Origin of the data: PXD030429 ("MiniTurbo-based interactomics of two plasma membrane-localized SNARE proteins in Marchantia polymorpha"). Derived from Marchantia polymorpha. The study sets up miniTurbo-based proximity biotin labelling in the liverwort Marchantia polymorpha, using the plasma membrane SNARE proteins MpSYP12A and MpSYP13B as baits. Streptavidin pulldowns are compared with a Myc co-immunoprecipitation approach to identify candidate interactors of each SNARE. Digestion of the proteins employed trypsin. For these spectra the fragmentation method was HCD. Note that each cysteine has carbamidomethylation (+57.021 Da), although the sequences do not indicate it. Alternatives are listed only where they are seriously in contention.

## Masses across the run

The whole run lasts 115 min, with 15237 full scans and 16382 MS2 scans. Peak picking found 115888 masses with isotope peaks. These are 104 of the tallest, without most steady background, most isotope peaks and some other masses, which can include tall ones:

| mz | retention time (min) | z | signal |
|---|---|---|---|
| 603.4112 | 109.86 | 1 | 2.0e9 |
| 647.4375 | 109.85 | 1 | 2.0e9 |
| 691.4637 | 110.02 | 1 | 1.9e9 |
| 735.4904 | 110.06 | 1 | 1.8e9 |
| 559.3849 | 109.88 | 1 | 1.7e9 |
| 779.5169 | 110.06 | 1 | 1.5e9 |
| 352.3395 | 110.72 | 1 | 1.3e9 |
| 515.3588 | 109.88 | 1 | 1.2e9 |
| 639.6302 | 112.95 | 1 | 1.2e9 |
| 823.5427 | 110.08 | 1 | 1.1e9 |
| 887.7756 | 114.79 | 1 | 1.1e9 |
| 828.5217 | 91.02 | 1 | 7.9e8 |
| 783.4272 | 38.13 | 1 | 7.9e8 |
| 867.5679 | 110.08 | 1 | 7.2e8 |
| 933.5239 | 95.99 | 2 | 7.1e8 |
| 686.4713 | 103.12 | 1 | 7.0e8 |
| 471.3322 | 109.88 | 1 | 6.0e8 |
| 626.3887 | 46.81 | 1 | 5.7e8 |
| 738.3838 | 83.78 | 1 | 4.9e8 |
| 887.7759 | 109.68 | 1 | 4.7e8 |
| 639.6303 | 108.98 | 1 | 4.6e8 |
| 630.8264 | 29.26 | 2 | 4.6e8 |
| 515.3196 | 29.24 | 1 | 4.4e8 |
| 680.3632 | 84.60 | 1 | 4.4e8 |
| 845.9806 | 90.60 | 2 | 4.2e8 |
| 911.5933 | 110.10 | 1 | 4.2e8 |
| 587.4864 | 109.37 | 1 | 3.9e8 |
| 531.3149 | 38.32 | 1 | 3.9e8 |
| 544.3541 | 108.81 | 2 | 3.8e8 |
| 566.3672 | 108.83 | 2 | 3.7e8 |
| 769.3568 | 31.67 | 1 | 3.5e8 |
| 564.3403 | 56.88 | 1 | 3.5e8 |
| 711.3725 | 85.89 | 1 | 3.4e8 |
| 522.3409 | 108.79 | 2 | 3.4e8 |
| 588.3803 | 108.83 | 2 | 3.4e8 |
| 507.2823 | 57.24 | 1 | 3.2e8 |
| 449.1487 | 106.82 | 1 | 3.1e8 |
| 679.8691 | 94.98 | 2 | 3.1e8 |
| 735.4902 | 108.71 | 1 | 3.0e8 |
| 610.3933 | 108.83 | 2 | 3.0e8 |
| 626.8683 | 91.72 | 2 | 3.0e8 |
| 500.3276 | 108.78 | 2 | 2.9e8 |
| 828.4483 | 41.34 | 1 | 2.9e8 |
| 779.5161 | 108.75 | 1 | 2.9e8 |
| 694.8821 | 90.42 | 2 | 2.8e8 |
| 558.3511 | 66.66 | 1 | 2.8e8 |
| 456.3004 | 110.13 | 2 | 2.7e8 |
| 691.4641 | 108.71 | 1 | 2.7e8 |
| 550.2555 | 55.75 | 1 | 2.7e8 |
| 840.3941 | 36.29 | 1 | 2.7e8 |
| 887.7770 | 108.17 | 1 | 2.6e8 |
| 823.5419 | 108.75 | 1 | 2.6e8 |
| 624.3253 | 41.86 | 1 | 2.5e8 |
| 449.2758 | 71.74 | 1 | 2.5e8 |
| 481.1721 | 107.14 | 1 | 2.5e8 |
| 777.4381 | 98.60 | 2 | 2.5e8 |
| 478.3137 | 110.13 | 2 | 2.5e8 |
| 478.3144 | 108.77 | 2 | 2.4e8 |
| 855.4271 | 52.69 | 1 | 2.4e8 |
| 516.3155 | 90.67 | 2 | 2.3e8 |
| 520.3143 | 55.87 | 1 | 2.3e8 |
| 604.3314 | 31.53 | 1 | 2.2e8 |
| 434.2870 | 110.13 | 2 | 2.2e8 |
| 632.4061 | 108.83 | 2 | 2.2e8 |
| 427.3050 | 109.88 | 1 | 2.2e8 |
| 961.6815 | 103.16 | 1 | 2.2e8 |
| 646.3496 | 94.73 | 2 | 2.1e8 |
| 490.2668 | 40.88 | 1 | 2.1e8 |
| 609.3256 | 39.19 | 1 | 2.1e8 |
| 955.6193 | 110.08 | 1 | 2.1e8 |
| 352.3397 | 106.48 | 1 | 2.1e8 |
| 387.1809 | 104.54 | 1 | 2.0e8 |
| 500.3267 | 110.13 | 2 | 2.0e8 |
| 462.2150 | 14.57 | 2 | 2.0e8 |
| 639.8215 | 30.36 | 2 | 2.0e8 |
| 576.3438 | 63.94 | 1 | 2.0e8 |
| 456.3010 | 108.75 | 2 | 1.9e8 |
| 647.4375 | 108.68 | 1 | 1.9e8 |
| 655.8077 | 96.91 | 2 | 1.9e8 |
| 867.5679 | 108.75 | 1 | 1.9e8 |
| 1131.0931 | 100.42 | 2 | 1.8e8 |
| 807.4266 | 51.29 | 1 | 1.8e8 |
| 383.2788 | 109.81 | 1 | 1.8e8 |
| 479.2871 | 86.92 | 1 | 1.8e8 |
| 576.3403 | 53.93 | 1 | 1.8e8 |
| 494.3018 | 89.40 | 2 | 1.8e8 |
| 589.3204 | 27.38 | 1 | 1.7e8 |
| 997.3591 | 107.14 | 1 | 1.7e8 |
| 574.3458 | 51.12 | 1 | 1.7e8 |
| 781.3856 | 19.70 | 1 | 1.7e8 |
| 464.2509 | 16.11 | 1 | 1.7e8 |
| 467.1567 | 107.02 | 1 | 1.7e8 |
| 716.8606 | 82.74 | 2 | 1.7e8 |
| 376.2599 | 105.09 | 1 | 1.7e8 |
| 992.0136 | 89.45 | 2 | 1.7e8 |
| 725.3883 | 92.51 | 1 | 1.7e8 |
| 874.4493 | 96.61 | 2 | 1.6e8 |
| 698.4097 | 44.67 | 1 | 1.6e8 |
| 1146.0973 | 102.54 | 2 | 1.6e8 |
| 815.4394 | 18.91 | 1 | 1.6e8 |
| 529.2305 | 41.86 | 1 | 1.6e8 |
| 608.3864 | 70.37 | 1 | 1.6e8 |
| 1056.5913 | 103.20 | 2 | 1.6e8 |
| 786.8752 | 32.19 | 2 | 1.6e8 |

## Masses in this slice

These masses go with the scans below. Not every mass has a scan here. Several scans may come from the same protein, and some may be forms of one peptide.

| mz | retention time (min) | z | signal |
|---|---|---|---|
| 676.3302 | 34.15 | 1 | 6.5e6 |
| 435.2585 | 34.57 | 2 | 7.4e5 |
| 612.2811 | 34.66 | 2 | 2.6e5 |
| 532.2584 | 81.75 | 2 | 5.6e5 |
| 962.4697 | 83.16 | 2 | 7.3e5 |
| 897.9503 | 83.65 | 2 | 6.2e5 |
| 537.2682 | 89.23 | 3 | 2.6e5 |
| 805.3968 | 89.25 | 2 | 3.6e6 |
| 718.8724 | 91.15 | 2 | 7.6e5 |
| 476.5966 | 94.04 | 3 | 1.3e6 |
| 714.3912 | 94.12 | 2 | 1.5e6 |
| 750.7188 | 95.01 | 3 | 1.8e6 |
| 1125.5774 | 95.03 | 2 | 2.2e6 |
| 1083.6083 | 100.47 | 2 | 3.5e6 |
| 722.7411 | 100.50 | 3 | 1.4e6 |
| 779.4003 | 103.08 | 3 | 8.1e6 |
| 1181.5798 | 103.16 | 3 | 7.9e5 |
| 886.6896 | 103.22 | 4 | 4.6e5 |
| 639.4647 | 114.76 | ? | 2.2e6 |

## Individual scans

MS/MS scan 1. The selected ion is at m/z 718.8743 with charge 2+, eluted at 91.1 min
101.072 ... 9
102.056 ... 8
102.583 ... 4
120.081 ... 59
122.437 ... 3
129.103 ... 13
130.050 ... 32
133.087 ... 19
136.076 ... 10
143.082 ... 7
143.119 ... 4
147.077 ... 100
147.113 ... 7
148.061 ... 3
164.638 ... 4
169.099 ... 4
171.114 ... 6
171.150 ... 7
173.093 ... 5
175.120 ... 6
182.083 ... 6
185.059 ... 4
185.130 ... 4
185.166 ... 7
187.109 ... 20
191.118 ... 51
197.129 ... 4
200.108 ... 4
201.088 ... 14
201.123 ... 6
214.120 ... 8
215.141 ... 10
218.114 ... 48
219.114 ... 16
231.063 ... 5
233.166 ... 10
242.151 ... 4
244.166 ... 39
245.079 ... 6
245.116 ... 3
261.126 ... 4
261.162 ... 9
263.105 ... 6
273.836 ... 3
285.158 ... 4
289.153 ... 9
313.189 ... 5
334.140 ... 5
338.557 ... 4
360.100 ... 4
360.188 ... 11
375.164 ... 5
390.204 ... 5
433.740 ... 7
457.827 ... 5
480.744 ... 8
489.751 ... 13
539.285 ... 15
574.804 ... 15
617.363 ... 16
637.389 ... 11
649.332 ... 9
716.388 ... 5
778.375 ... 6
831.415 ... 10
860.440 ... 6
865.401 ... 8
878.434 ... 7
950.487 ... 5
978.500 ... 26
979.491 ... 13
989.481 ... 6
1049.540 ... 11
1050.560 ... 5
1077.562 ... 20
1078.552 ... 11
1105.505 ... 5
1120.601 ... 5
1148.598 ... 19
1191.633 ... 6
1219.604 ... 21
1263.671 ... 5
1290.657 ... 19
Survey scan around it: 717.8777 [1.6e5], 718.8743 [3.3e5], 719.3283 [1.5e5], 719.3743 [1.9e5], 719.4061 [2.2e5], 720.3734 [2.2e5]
Call: LRYTDESLVAAAQ
Confidence: firm
Other contenders: none
From: Clp R domain-containing protein (Mp_1g02560, A0AAF6AKR9)
Labelled peaks: 147.077 [y1], 218.114 [y2], 289.153 [y3], 360.188 [y4], 649.332 [b5], 778.375 [b6], 865.401 [b7], 978.500 [b8], 489.751 [b8(2+)], 1077.562 [b9], 539.285 [b9(2+)], 1148.598 [b10], 574.804 [b10(2+)], 130.050 [y1-NH3], 201.088 [y2-NH3], 480.744 [b8-H2O(2+)], 1120.601 [a10], 214.120 [int. AAA], 242.151 [int. VAA], 313.189 [int. VAAA], 101.072 [imm. Q], 102.056 [imm. E], 136.076 [imm. Y]

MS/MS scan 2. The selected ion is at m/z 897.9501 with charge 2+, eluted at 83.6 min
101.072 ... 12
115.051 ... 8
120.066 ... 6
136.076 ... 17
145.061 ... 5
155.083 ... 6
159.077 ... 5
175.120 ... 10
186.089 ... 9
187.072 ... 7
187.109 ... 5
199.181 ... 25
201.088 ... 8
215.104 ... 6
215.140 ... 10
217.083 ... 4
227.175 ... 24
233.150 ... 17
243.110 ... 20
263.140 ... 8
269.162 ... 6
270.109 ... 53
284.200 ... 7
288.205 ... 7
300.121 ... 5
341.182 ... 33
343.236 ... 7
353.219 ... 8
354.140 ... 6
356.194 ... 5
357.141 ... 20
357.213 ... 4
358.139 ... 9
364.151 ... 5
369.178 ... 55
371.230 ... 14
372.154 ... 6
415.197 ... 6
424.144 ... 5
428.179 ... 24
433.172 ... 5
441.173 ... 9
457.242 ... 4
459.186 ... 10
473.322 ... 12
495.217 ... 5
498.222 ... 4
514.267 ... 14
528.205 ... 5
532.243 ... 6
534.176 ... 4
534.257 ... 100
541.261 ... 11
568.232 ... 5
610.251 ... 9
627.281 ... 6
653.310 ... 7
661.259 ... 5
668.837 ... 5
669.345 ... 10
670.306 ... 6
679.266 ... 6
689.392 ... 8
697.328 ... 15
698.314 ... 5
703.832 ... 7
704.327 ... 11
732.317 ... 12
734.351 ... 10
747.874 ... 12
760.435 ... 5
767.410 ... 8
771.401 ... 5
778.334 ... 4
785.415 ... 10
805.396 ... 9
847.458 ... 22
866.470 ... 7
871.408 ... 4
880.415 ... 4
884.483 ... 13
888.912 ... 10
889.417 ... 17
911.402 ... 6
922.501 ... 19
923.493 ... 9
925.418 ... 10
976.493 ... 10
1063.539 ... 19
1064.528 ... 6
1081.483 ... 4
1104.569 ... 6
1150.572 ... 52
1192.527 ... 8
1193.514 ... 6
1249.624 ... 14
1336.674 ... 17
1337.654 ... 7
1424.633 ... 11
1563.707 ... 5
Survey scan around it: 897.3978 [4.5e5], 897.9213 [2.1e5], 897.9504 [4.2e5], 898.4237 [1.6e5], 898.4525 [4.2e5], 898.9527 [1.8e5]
Call: LIGSPPGYVGYSEGGQLT
Confidence: good
Other contenders: none
From: Clp R domain-containing protein (Mp_1g02560, A0AAF6AKR9)
Labelled peaks: 120.066 [y1], 233.150 [y2], 911.402 [y9], 227.175 [b2], 284.200 [b3], 371.230 [b4], 785.415 [b8], 884.483 [b9], 1104.569 [b11], 215.140 [y2-H2O], 457.242 [y5-H2O], 353.219 [b4-H2O], 767.410 [b8-H2O], 866.470 [b9-H2O], 923.493 [b10-H2O], 199.181 [a2], 343.236 [a4], 101.072 [imm. Q], 136.076 [imm. Y]

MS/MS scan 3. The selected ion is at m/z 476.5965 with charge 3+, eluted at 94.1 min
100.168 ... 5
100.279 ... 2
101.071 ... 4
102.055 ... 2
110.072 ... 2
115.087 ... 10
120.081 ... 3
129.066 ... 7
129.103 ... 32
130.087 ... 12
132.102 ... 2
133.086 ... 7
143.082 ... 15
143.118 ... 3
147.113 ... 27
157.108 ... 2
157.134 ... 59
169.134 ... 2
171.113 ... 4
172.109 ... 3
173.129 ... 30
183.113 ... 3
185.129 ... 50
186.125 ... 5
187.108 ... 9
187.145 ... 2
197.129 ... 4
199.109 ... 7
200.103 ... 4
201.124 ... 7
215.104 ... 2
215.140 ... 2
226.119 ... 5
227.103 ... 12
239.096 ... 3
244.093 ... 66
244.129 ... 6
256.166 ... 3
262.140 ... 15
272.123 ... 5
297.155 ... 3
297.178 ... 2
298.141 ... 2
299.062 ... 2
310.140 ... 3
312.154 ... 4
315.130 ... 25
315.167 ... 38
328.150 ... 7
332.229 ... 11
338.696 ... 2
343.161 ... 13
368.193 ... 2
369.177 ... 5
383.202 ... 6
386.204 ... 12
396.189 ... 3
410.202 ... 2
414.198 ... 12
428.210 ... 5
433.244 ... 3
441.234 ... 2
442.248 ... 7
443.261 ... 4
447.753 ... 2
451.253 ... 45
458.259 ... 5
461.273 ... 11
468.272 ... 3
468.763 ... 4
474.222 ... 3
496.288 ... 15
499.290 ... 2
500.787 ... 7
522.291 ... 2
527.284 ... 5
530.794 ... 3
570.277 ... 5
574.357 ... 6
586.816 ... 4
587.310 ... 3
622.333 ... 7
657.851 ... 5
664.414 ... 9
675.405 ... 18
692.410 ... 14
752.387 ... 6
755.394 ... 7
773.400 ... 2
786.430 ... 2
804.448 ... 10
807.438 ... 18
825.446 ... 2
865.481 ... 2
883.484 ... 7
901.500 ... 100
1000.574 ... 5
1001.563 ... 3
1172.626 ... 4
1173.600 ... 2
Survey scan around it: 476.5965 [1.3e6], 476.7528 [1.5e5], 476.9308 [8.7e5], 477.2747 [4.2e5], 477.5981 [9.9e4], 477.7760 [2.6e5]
Call: IAAGDVPETIEGKK
Confidence: firm
Other contenders: none
From: Clp R domain-containing protein (Mp_1g02560, A0AAF6AKR9)
Labelled peaks: 147.113 [y1], 332.229 [y3], 461.273 [y4], 574.357 [y5], 675.405 [y6], 804.448 [y7], 901.500 [y8], 451.253 [y8(2+)], 1000.574 [y9], 500.787 [y9(2+)], 1172.626 [y11], 586.816 [y11(2+)], 622.333 [y12(2+)], 657.851 [y13(2+)], 185.129 [b2], 256.166 [b3], 428.210 [b5], 527.284 [b6], 129.103 [y1-H2O], 130.087 [y1-NH3], 443.261 [y4-H2O], 786.430 [y7-H2O], 883.484 [y8-H2O], 442.248 [y8-H2O(2+)], 410.202 [b5-H2O], 157.134 [a2], 499.290 [a6], 101.071 [int. AG-CO], 115.087 [int. AA-CO], 129.066 [int. AG], 143.082 [int. AA], 169.134 [int. VP-CO], 186.125 [int. GK], 187.108 [int. DV-CO], 187.145 [int. TI-CO], 197.129 [int. VP], 199.109 [int. PE-CO], 200.103 [int. AAG], 215.104 [int. DV], 215.140 [int. TI], 227.103 [int. PE], 244.093 [int. AGD], 272.123 [int. GDV], 297.155 [int. EGK-H2O], 310.140 [int. PET-H2O], 312.154 [int. DVP], 315.130 [int. AAGD], 315.167 [int. EGK], 328.150 [int. PET], 343.161 [int. AGDV], 369.177 [int. GDVP], 441.234 [int. PETI], 570.277 [int. PETIE], 102.055 [imm. E]

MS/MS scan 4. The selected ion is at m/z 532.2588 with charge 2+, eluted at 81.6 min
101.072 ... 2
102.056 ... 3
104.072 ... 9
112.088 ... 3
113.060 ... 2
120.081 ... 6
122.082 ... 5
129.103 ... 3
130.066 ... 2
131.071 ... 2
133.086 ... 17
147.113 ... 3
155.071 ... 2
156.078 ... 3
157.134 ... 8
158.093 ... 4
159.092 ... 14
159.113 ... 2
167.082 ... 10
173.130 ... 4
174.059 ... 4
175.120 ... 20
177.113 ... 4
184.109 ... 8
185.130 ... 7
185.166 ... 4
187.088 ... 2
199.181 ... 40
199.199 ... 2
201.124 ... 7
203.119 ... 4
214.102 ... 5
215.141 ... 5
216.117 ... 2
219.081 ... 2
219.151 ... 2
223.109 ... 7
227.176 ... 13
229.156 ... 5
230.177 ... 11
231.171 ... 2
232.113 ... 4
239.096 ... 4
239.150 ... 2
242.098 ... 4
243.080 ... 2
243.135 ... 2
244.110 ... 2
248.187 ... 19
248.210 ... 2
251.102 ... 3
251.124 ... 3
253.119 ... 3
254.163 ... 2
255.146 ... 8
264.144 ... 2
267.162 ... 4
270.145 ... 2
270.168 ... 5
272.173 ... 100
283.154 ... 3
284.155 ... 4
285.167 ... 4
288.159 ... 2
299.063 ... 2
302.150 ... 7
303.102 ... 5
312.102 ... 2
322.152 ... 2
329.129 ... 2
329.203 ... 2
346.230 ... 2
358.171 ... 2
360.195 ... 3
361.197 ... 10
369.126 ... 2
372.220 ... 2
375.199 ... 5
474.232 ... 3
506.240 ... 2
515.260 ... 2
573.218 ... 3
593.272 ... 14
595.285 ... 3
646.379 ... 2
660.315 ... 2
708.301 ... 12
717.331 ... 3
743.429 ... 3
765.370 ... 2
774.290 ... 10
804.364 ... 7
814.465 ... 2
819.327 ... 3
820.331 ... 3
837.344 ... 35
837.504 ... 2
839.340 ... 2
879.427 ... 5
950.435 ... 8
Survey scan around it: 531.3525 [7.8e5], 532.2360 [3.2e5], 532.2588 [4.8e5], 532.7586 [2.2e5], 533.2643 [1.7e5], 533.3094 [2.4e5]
Call: LLEDSMAER
Confidence: firm
Other contenders: none
From: Clp R domain-containing protein (Mp_1g02560, A0AAF6AKR9)
Labelled peaks: 175.120 [y1], 375.199 [y3], 506.240 [y4], 593.272 [y5], 708.301 [y6], 837.344 [y7], 950.435 [y8], 227.176 [b2], 158.093 [y1-NH3], 358.171 [y3-NH3], 819.327 [y7-H2O], 199.181 [a2], 102.056 [imm. E], 112.088 [imm. R-NH3], 820.331 [y7-H2O M+1]

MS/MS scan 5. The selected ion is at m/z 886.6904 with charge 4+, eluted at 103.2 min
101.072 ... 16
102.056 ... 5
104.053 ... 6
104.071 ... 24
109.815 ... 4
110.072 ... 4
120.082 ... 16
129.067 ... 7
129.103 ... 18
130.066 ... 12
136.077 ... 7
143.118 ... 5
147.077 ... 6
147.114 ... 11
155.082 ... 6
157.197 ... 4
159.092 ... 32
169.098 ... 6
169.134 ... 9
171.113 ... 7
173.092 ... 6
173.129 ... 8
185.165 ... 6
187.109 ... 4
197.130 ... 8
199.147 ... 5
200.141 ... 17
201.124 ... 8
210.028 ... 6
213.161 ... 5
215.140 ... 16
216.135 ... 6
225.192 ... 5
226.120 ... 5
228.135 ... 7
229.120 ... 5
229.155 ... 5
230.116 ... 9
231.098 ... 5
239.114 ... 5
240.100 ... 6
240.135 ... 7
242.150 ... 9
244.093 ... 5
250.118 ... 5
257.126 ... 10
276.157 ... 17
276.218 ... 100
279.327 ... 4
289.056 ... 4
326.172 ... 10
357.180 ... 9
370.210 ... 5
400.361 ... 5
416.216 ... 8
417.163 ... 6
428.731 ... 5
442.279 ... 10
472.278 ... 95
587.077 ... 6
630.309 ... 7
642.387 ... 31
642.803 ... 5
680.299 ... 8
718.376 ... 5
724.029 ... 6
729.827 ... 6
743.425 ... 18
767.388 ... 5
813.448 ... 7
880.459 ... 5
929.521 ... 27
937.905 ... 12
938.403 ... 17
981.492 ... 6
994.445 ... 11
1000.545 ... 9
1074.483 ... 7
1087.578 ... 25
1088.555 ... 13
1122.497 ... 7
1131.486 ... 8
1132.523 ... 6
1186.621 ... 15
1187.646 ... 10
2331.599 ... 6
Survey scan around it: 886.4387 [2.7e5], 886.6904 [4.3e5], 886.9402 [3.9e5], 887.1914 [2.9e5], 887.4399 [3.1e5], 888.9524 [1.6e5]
Call: SKAESEANEQGPMVTEADIQQIVSAWTGIPVEK via the M+1 peak
Confidence: firm
Other contenders: none
From: Clp R domain-containing protein (Mp_1g02560, A0AAF6AKR9)
Labelled peaks: 147.114 [y1], 276.157 [y2], 472.278 [y4], 642.387 [y6], 743.425 [y7], 929.521 [y8], 1000.545 [y9], 1087.578 [y10], 216.135 [b2], 416.216 [b4], 1074.483 [b10], 1131.486 [b11], 680.299 [b13(2+)], 729.827 [b14(2+)], 937.905 [b18(2+)], 994.445 [b19(2+)], 1122.497 [b21(2+)], 129.103 [y1-H2O], 130.066 [y2-NH3(2+)], 326.172 [int. PVE], 357.180 [int. DIQ], 370.210 [int. IQQ], 417.163 [int. AESE], 101.072 [imm. Q], 102.056 [imm. E], 104.053 [imm. M], 159.092 [imm. W], 938.403 [b18(2+) M+1]

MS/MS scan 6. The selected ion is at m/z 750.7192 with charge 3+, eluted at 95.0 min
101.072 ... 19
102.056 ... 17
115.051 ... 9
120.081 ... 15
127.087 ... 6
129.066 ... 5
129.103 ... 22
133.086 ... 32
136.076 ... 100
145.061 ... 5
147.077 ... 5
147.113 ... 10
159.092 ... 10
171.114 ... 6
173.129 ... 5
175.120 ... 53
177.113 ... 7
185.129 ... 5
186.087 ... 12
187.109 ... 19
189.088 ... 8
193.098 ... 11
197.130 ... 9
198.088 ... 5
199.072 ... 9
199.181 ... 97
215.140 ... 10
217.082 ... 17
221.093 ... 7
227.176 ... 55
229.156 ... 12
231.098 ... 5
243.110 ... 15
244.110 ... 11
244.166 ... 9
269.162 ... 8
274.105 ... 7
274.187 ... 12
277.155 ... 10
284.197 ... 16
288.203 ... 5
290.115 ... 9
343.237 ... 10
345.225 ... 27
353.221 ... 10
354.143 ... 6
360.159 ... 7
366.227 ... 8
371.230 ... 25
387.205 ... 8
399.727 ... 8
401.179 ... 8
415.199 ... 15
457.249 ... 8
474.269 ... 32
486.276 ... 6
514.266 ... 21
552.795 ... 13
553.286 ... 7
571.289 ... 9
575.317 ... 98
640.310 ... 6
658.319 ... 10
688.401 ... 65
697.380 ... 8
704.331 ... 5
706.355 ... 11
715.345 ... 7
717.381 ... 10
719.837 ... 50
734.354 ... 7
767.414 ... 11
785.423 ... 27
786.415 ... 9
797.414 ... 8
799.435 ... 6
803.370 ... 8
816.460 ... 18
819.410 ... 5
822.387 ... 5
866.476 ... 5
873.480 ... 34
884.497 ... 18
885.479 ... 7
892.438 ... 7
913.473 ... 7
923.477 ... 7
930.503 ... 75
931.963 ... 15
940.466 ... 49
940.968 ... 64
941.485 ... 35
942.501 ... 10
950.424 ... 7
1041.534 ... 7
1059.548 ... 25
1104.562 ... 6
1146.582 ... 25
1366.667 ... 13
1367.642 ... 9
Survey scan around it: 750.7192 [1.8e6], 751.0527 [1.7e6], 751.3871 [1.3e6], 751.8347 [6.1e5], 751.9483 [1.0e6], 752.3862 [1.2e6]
Relative to scan 2, this peptide measures about 455.25 Da heavier. The peaks in common include that scan's b2, b3, b4, b8 and b9. Moved by the same mass: that scan's y1 to 575.317 (y5 here), y2 to 688.401 (y6 here), y9 to 1366.667 (y13 here).
Call: LIGSPPGYVGYSEGGQLTEAVR
Confidence: firm
Other contenders: none
From: Clp R domain-containing protein (Mp_1g02560, A0AAF6AKR9)
Labelled peaks: 175.120 [y1], 274.187 [y2], 345.225 [y3], 474.269 [y4], 575.317 [y5], 688.401 [y6], 816.460 [y7], 873.480 [y8], 930.503 [y9], 1059.548 [y10], 1146.582 [y11], 1366.667 [y13], 940.466 [y18(2+)], 227.176 [b2], 284.197 [b3], 371.230 [b4], 785.423 [b8], 884.497 [b9], 799.435 [y7-NH3], 399.727 [y7-H2O(2+)], 913.473 [y9-NH3], 1041.534 [y10-H2O], 931.963 [y18-NH3(2+)], 353.221 [b4-H2O], 767.414 [b8-H2O], 866.476 [b9-H2O], 199.181 [a2], 343.237 [a4], 115.051 [int. GG], 145.061 [int. GS], 171.114 [int. IG], 186.087 [int. GQ], 189.088 [int. SE-CO], 193.098 [int. GY-CO], 197.130 [int. LT-H2O], 199.072 [int. SE-H2O], 215.140 [int. LT], 217.082 [int. SE], 221.093 [int. GY], 231.098 [int. TE], 243.110 [int. GGQ], 274.105 [int. SEG], 415.199 [int. PPGY], 514.266 [int. PPGYV], 571.289 [int. PPGYVG], 101.072 [imm. Q], 102.056 [imm. E], 136.076 [imm. Y], 940.968 [y18(2+) M+1]

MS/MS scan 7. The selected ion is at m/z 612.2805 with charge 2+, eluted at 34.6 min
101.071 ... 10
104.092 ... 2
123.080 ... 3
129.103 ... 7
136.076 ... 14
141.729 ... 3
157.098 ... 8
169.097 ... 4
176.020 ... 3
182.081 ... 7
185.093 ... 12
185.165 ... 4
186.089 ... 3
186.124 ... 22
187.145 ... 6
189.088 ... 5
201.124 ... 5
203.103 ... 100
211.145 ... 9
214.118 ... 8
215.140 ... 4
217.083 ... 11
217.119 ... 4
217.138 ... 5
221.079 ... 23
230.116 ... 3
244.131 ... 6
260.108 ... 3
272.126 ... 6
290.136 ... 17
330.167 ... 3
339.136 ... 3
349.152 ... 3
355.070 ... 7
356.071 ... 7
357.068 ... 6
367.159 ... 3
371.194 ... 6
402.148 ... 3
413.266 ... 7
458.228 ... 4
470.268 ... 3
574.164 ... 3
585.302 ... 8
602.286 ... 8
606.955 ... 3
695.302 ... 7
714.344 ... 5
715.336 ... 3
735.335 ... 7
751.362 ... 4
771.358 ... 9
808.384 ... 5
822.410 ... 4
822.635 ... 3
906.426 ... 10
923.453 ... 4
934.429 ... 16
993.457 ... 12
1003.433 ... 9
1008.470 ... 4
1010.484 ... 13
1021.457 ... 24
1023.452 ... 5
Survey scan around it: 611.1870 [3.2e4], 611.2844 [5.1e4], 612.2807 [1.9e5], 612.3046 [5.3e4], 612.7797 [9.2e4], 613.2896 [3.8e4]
Call: DRVVDEGYSPS
Confidence: firm
Other contenders: none
From: Clp R domain-containing protein (Mp_1g02560, A0AAF6AKR9)
Labelled peaks: 203.103 [y2], 290.136 [y3], 470.268 [b4], 585.302 [b5], 714.344 [b6], 771.358 [b7], 934.429 [b8], 1021.457 [b9], 185.093 [y2-H2O], 272.126 [y3-H2O], 136.076 [imm. Y]

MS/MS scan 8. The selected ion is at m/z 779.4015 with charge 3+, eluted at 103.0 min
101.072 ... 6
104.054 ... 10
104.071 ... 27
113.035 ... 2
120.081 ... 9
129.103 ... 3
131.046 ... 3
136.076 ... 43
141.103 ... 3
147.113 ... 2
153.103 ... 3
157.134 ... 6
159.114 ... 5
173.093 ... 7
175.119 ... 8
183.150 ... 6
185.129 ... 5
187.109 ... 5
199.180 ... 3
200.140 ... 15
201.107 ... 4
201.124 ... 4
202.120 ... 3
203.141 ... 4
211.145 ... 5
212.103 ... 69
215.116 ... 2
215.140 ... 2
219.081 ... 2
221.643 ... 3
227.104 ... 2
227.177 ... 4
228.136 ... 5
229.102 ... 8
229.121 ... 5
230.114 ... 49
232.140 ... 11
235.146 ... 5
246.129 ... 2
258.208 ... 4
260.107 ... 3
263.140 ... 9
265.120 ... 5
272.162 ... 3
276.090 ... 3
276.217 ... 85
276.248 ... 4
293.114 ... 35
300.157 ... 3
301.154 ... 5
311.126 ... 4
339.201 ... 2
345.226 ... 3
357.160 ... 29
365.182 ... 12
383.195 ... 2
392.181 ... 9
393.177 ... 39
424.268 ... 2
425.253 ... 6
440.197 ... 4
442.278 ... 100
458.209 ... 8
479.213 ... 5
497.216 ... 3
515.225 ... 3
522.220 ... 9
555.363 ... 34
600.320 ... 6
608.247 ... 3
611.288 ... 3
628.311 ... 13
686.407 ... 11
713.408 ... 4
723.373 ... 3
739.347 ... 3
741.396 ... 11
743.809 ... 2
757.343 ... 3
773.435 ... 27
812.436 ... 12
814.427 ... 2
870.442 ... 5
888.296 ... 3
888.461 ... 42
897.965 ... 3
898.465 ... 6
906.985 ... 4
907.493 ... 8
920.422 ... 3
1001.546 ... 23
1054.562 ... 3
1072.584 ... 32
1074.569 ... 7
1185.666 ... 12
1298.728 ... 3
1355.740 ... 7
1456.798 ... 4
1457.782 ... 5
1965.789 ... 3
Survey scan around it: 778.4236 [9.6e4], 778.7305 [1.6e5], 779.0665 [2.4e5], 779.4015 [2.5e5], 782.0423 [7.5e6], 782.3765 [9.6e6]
Call: not identified

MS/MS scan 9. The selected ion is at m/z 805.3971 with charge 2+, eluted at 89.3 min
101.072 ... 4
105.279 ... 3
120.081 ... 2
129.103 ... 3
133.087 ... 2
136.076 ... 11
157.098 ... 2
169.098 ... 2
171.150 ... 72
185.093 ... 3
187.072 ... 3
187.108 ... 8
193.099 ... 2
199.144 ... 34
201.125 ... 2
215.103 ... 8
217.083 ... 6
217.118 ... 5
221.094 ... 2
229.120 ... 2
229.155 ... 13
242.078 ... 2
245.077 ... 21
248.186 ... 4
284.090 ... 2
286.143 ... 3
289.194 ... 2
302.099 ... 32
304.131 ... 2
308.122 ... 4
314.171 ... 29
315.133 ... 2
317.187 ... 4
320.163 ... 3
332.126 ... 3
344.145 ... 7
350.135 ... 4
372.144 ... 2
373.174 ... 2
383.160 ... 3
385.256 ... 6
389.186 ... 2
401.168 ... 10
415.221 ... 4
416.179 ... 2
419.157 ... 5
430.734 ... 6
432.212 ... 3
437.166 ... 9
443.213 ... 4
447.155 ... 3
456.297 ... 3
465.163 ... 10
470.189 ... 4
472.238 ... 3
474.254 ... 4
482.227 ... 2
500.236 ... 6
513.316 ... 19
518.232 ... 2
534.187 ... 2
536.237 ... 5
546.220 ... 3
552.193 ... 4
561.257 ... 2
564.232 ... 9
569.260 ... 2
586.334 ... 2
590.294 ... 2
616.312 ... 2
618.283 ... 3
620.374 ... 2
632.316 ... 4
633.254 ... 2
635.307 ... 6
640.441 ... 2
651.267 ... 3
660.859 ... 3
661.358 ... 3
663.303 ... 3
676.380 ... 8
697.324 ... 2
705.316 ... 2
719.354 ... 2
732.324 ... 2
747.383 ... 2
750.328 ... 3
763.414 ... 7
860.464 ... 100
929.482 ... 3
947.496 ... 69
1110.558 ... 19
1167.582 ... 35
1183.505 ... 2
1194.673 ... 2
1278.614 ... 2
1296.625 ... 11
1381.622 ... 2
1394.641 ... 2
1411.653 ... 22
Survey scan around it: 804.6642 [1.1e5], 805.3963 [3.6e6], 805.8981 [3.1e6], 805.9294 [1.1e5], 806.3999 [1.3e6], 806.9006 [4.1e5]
Call: VVDEGYSPSYGARPL
Confidence: firm
Other contenders: none
From: Clp R domain-containing protein (Mp_1g02560, A0AAF6AKR9)
Labelled peaks: 229.155 [y2], 385.256 [y3], 456.297 [y4], 513.316 [y5], 676.380 [y6], 763.414 [y7], 860.464 [y8], 430.734 [y8(2+)], 947.496 [y9], 474.254 [y9(2+)], 1110.558 [y10], 1167.582 [y11], 1296.625 [y12], 1411.653 [y13], 199.144 [b2], 314.171 [b3], 443.213 [b4], 500.236 [b5], 663.303 [b6], 750.328 [b7], 929.482 [y9-H2O], 1278.614 [y12-H2O], 697.324 [y13-H2O(2+)], 482.227 [b5-H2O], 732.324 [b7-H2O], 171.150 [a2], 415.221 [a4], 472.238 [a5], 635.307 [a6], 157.098 [int. SP-CO], 185.093 [int. SP], 187.072 [int. EG], 187.108 [int. VD-CO], 193.099 [int. GY-CO], 215.103 [int. VD], 217.083 [int. DE-CO], 221.094 [int. GY], 245.077 [int. DE], 284.090 [int. DEG-H2O], 302.099 [int. DEG], 332.126 [int. EGY-H2O], 344.145 [int. VDE], 350.135 [int. EGY], 401.168 [int. VDEG], 437.166 [int. EGYS], 465.163 [int. DEGY], 632.316 [int. PSYGAR], 136.076 [imm. Y]

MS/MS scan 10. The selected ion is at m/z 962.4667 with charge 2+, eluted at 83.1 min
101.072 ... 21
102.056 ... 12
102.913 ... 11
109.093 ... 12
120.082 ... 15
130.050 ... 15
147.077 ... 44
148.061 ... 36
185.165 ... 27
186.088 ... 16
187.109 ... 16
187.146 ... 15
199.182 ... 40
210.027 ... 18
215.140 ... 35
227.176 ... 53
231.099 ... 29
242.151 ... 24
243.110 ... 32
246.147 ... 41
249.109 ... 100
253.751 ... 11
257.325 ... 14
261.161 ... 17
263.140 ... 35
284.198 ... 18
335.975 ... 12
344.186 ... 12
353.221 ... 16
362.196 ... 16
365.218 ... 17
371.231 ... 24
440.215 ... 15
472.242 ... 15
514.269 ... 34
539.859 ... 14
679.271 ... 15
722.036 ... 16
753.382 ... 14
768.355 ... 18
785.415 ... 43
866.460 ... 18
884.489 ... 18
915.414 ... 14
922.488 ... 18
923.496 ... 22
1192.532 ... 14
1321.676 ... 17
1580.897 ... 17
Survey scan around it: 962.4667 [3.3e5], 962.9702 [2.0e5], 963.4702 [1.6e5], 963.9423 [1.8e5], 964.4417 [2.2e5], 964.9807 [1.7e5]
Against scan 2, the neutral mass is about 129.03 Da heavier. Recurring here: that scan's b2, b3, b4, b8 and b9.
Call: LIGSPPGYVGYSEGGQLTE
Confidence: good
Other contenders: none
From: Clp R domain-containing protein (Mp_1g02560, A0AAF6AKR9)
Labelled peaks: 148.061 [y1], 249.109 [y2], 362.196 [y3], 227.176 [b2], 284.198 [b3], 371.231 [b4], 785.415 [b8], 884.489 [b9], 130.050 [y1-H2O], 231.099 [y2-H2O], 344.186 [y3-H2O], 472.242 [y4-H2O], 353.221 [b4-H2O], 923.496 [b10-H2O], 199.182 [a2], 186.088 [int. GQ], 187.146 [int. LT-CO], 215.140 [int. LT], 242.151 [int. QL], 243.110 [int. GGQ], 263.140 [int. YV], 514.269 [int. PPGYV], 101.072 [imm. Q], 102.056 [imm. E]

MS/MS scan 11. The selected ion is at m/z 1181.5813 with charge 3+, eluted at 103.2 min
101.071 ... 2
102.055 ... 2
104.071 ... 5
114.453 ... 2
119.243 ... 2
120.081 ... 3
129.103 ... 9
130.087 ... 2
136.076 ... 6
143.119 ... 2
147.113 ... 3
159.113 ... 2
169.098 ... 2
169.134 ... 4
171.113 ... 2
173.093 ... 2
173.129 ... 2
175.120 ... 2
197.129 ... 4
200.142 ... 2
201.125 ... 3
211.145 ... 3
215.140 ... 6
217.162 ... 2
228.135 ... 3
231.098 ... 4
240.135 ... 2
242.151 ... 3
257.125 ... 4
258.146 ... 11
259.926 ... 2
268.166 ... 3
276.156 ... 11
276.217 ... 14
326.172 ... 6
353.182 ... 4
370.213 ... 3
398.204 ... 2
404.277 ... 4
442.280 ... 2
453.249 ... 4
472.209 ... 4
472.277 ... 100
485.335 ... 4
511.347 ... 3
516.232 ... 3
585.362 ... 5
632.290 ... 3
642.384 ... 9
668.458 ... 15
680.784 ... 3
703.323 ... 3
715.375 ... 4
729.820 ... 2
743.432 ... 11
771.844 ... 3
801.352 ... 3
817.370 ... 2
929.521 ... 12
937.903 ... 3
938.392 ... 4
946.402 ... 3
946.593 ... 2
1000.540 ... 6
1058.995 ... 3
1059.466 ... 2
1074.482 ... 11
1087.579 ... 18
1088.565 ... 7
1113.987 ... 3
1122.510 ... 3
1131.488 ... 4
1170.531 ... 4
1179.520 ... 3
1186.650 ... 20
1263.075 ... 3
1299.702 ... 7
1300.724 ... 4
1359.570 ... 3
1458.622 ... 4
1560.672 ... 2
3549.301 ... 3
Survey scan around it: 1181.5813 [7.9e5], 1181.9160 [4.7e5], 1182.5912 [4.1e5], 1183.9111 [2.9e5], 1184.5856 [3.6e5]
Call: SKAESEANEQGPMVTEADIQQIVSAWTGIPVEK
Confidence: firm
Other contenders: none
From: Clp R domain-containing protein (Mp_1g02560, A0AAF6AKR9)
Labelled peaks: 147.113 [y1], 276.156 [y2], 472.277 [y4], 585.362 [y5], 642.384 [y6], 743.432 [y7], 1000.540 [y9], 1087.579 [y10], 1186.650 [y11], 632.290 [b6], 703.323 [b7], 817.370 [b8], 1074.482 [b10], 1131.488 [b11], 937.903 [b18(2+)], 1122.510 [b21(2+)], 129.103 [y1-H2O], 130.087 [y1-NH3], 258.146 [y2-H2O], 398.204 [b4-H2O], 771.844 [b15-NH3(2+)], 1113.987 [b21-NH3(2+)], 1170.531 [b22-NH3(2+)], 143.119 [int. GI-CO], 169.134 [int. PV-CO], 171.113 [int. GI], 173.129 [int. VT-CO], 197.129 [int. PV], 200.142 [int. KA], 201.125 [int. VT], 211.145 [int. IP], 231.098 [int. TE], 242.151 [int. IQ], 257.125 [int. QQ], 268.166 [int. GIP], 326.172 [int. PVE], 101.071 [imm. Q], 102.055 [imm. E]

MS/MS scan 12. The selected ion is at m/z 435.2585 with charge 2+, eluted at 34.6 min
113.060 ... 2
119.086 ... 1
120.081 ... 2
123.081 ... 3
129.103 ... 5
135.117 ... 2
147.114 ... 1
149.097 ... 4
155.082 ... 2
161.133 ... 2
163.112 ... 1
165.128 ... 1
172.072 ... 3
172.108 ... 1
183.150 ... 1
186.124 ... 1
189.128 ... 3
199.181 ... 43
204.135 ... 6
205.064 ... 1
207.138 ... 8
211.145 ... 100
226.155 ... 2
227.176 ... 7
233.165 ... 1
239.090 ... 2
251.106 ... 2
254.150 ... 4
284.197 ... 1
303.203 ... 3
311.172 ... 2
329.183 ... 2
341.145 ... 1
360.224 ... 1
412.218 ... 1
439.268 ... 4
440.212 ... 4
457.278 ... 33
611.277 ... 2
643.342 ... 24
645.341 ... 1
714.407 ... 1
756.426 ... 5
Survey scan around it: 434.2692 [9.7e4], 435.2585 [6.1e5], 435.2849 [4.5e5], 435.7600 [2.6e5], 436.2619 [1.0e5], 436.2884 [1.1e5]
Call: LIGEPGVGK
Confidence: firm
Other contenders: none
From: Clp R domain-containing protein (Mp_1g02560, A0AAF6AKR9)
Labelled peaks: 147.114 [y1], 204.135 [y2], 303.203 [y3], 360.224 [y4], 457.278 [y5], 643.342 [y7], 756.426 [y8], 227.176 [b2], 284.197 [b3], 129.103 [y1-H2O], 186.124 [y2-H2O], 199.181 [a2], 155.082 [int. PG], 254.150 [int. PGV], 311.172 [int. PGVG], 341.145 [int. GEPG]

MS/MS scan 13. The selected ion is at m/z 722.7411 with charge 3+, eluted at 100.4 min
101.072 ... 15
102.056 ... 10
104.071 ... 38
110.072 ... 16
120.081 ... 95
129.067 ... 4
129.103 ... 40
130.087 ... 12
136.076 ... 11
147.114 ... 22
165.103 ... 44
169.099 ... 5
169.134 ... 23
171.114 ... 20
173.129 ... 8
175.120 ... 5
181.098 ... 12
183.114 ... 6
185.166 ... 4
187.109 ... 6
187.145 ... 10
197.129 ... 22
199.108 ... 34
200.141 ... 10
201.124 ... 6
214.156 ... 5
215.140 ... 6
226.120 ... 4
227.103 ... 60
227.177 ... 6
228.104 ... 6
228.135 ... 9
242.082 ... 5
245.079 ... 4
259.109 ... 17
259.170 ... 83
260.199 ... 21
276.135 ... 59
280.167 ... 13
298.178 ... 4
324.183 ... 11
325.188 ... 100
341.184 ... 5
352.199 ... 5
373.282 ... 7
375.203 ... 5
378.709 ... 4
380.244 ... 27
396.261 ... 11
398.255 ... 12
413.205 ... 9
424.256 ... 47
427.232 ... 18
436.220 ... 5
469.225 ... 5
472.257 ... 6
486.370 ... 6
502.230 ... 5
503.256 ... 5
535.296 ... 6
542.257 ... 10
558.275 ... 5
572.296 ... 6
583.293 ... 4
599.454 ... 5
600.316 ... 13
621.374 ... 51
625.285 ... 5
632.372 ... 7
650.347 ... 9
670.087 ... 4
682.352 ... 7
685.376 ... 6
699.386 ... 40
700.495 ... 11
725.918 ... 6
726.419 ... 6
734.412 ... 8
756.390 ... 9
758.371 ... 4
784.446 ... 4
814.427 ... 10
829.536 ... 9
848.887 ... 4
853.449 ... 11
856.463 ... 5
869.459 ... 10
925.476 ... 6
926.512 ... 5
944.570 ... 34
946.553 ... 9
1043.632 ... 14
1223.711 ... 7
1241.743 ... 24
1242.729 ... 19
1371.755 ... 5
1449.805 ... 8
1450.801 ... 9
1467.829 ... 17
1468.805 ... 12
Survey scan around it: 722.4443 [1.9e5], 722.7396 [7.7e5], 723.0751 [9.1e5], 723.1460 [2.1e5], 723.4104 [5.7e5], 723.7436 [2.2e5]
Call: FQPVQVPEPTVDETILILK
Confidence: firm
Other contenders: none
From: Clp R domain-containing protein (Mp_1g02560, A0AAF6AKR9)
Labelled peaks: 147.114 [y1], 260.199 [y2], 373.282 [y3], 187.145 [y3(2+)], 486.370 [y4], 599.454 [y5], 700.495 [y6], 829.536 [y7], 944.570 [y8], 1043.632 [y9], 1241.743 [y11], 621.374 [y11(2+)], 1467.829 [y13], 734.412 [y13(2+)], 276.135 [b2], 472.257 [b4], 600.316 [b5], 699.386 [b6], 925.476 [b8], 129.103 [y1-H2O], 130.087 [y1-NH3], 1223.711 [y11-H2O], 1449.805 [y13-H2O], 1450.801 [y13-NH3], 725.918 [y13-NH3(2+)], 259.109 [b2-NH3], 583.293 [b5-NH3], 682.352 [b6-NH3], 280.167 [int. PTV-H2O], 298.178 [int. PTV], 325.188 [int. QPV], 413.205 [int. PTVD], 424.256 [int. PVQV], 101.072 [imm. Q], 102.056 [imm. E], 120.081 [imm. F], 726.419 [y13-NH3(2+) M+1]

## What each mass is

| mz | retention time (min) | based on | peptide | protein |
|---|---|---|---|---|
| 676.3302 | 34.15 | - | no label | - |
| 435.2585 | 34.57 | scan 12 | LIGEPGVGK | Clp R domain-containing protein (A0AAF6AKR9) |
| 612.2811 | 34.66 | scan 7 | DRVVDEGYSPS | Clp R domain-containing protein (A0AAF6AKR9) |
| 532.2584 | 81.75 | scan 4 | LLEDSMAER | Clp R domain-containing protein (A0AAF6AKR9) |
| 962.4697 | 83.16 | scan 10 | LIGSPPGYVGYSEGGQLTE | Clp R domain-containing protein (A0AAF6AKR9) |
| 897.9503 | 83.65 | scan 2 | LIGSPPGYVGYSEGGQLT | Clp R domain-containing protein (A0AAF6AKR9) |
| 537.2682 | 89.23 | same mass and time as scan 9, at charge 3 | VVDEGYSPSYGARPL | Clp R domain-containing protein (A0AAF6AKR9) |
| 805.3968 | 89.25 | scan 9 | VVDEGYSPSYGARPL | Clp R domain-containing protein (A0AAF6AKR9) |
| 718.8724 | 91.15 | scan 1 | LRYTDESLVAAAQ | Clp R domain-containing protein (A0AAF6AKR9) |
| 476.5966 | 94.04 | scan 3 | IAAGDVPETIEGKK | Clp R domain-containing protein (A0AAF6AKR9) |
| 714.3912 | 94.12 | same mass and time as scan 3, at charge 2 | IAAGDVPETIEGKK | Clp R domain-containing protein (A0AAF6AKR9) |
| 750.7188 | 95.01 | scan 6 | LIGSPPGYVGYSEGGQLTEAVR | Clp R domain-containing protein (A0AAF6AKR9) |
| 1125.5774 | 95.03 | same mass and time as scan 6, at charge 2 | LIGSPPGYVGYSEGGQLTEAVR | Clp R domain-containing protein (A0AAF6AKR9) |
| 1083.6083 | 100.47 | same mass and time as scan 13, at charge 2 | FQPVQVPEPTVDETILILK | Clp R domain-containing protein (A0AAF6AKR9) |
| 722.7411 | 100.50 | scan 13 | FQPVQVPEPTVDETILILK | Clp R domain-containing protein (A0AAF6AKR9) |
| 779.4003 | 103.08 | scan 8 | no label | - |
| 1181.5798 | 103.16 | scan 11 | SKAESEANEQGPMVTEADIQQIVSAWTGIPVEK | Clp R domain-containing protein (A0AAF6AKR9) |
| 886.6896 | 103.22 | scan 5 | SKAESEANEQGPMVTEADIQQIVSAWTGIPVEK via the M+1 peak | Clp R domain-containing protein (A0AAF6AKR9) |
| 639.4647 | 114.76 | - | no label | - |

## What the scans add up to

- Scans 1, 2, 3, 4, 5, 6, 7, 9, 10, 11, 12 and 13: 11 peptides of Clp R domain-containing protein (Mp_1g02560, A0AAF6AKR9). These scans cover residues 312-320, 331-344, 440-458, 470-482, 570-602, 698-719, 864-880 and 887-895 of its 940 residues.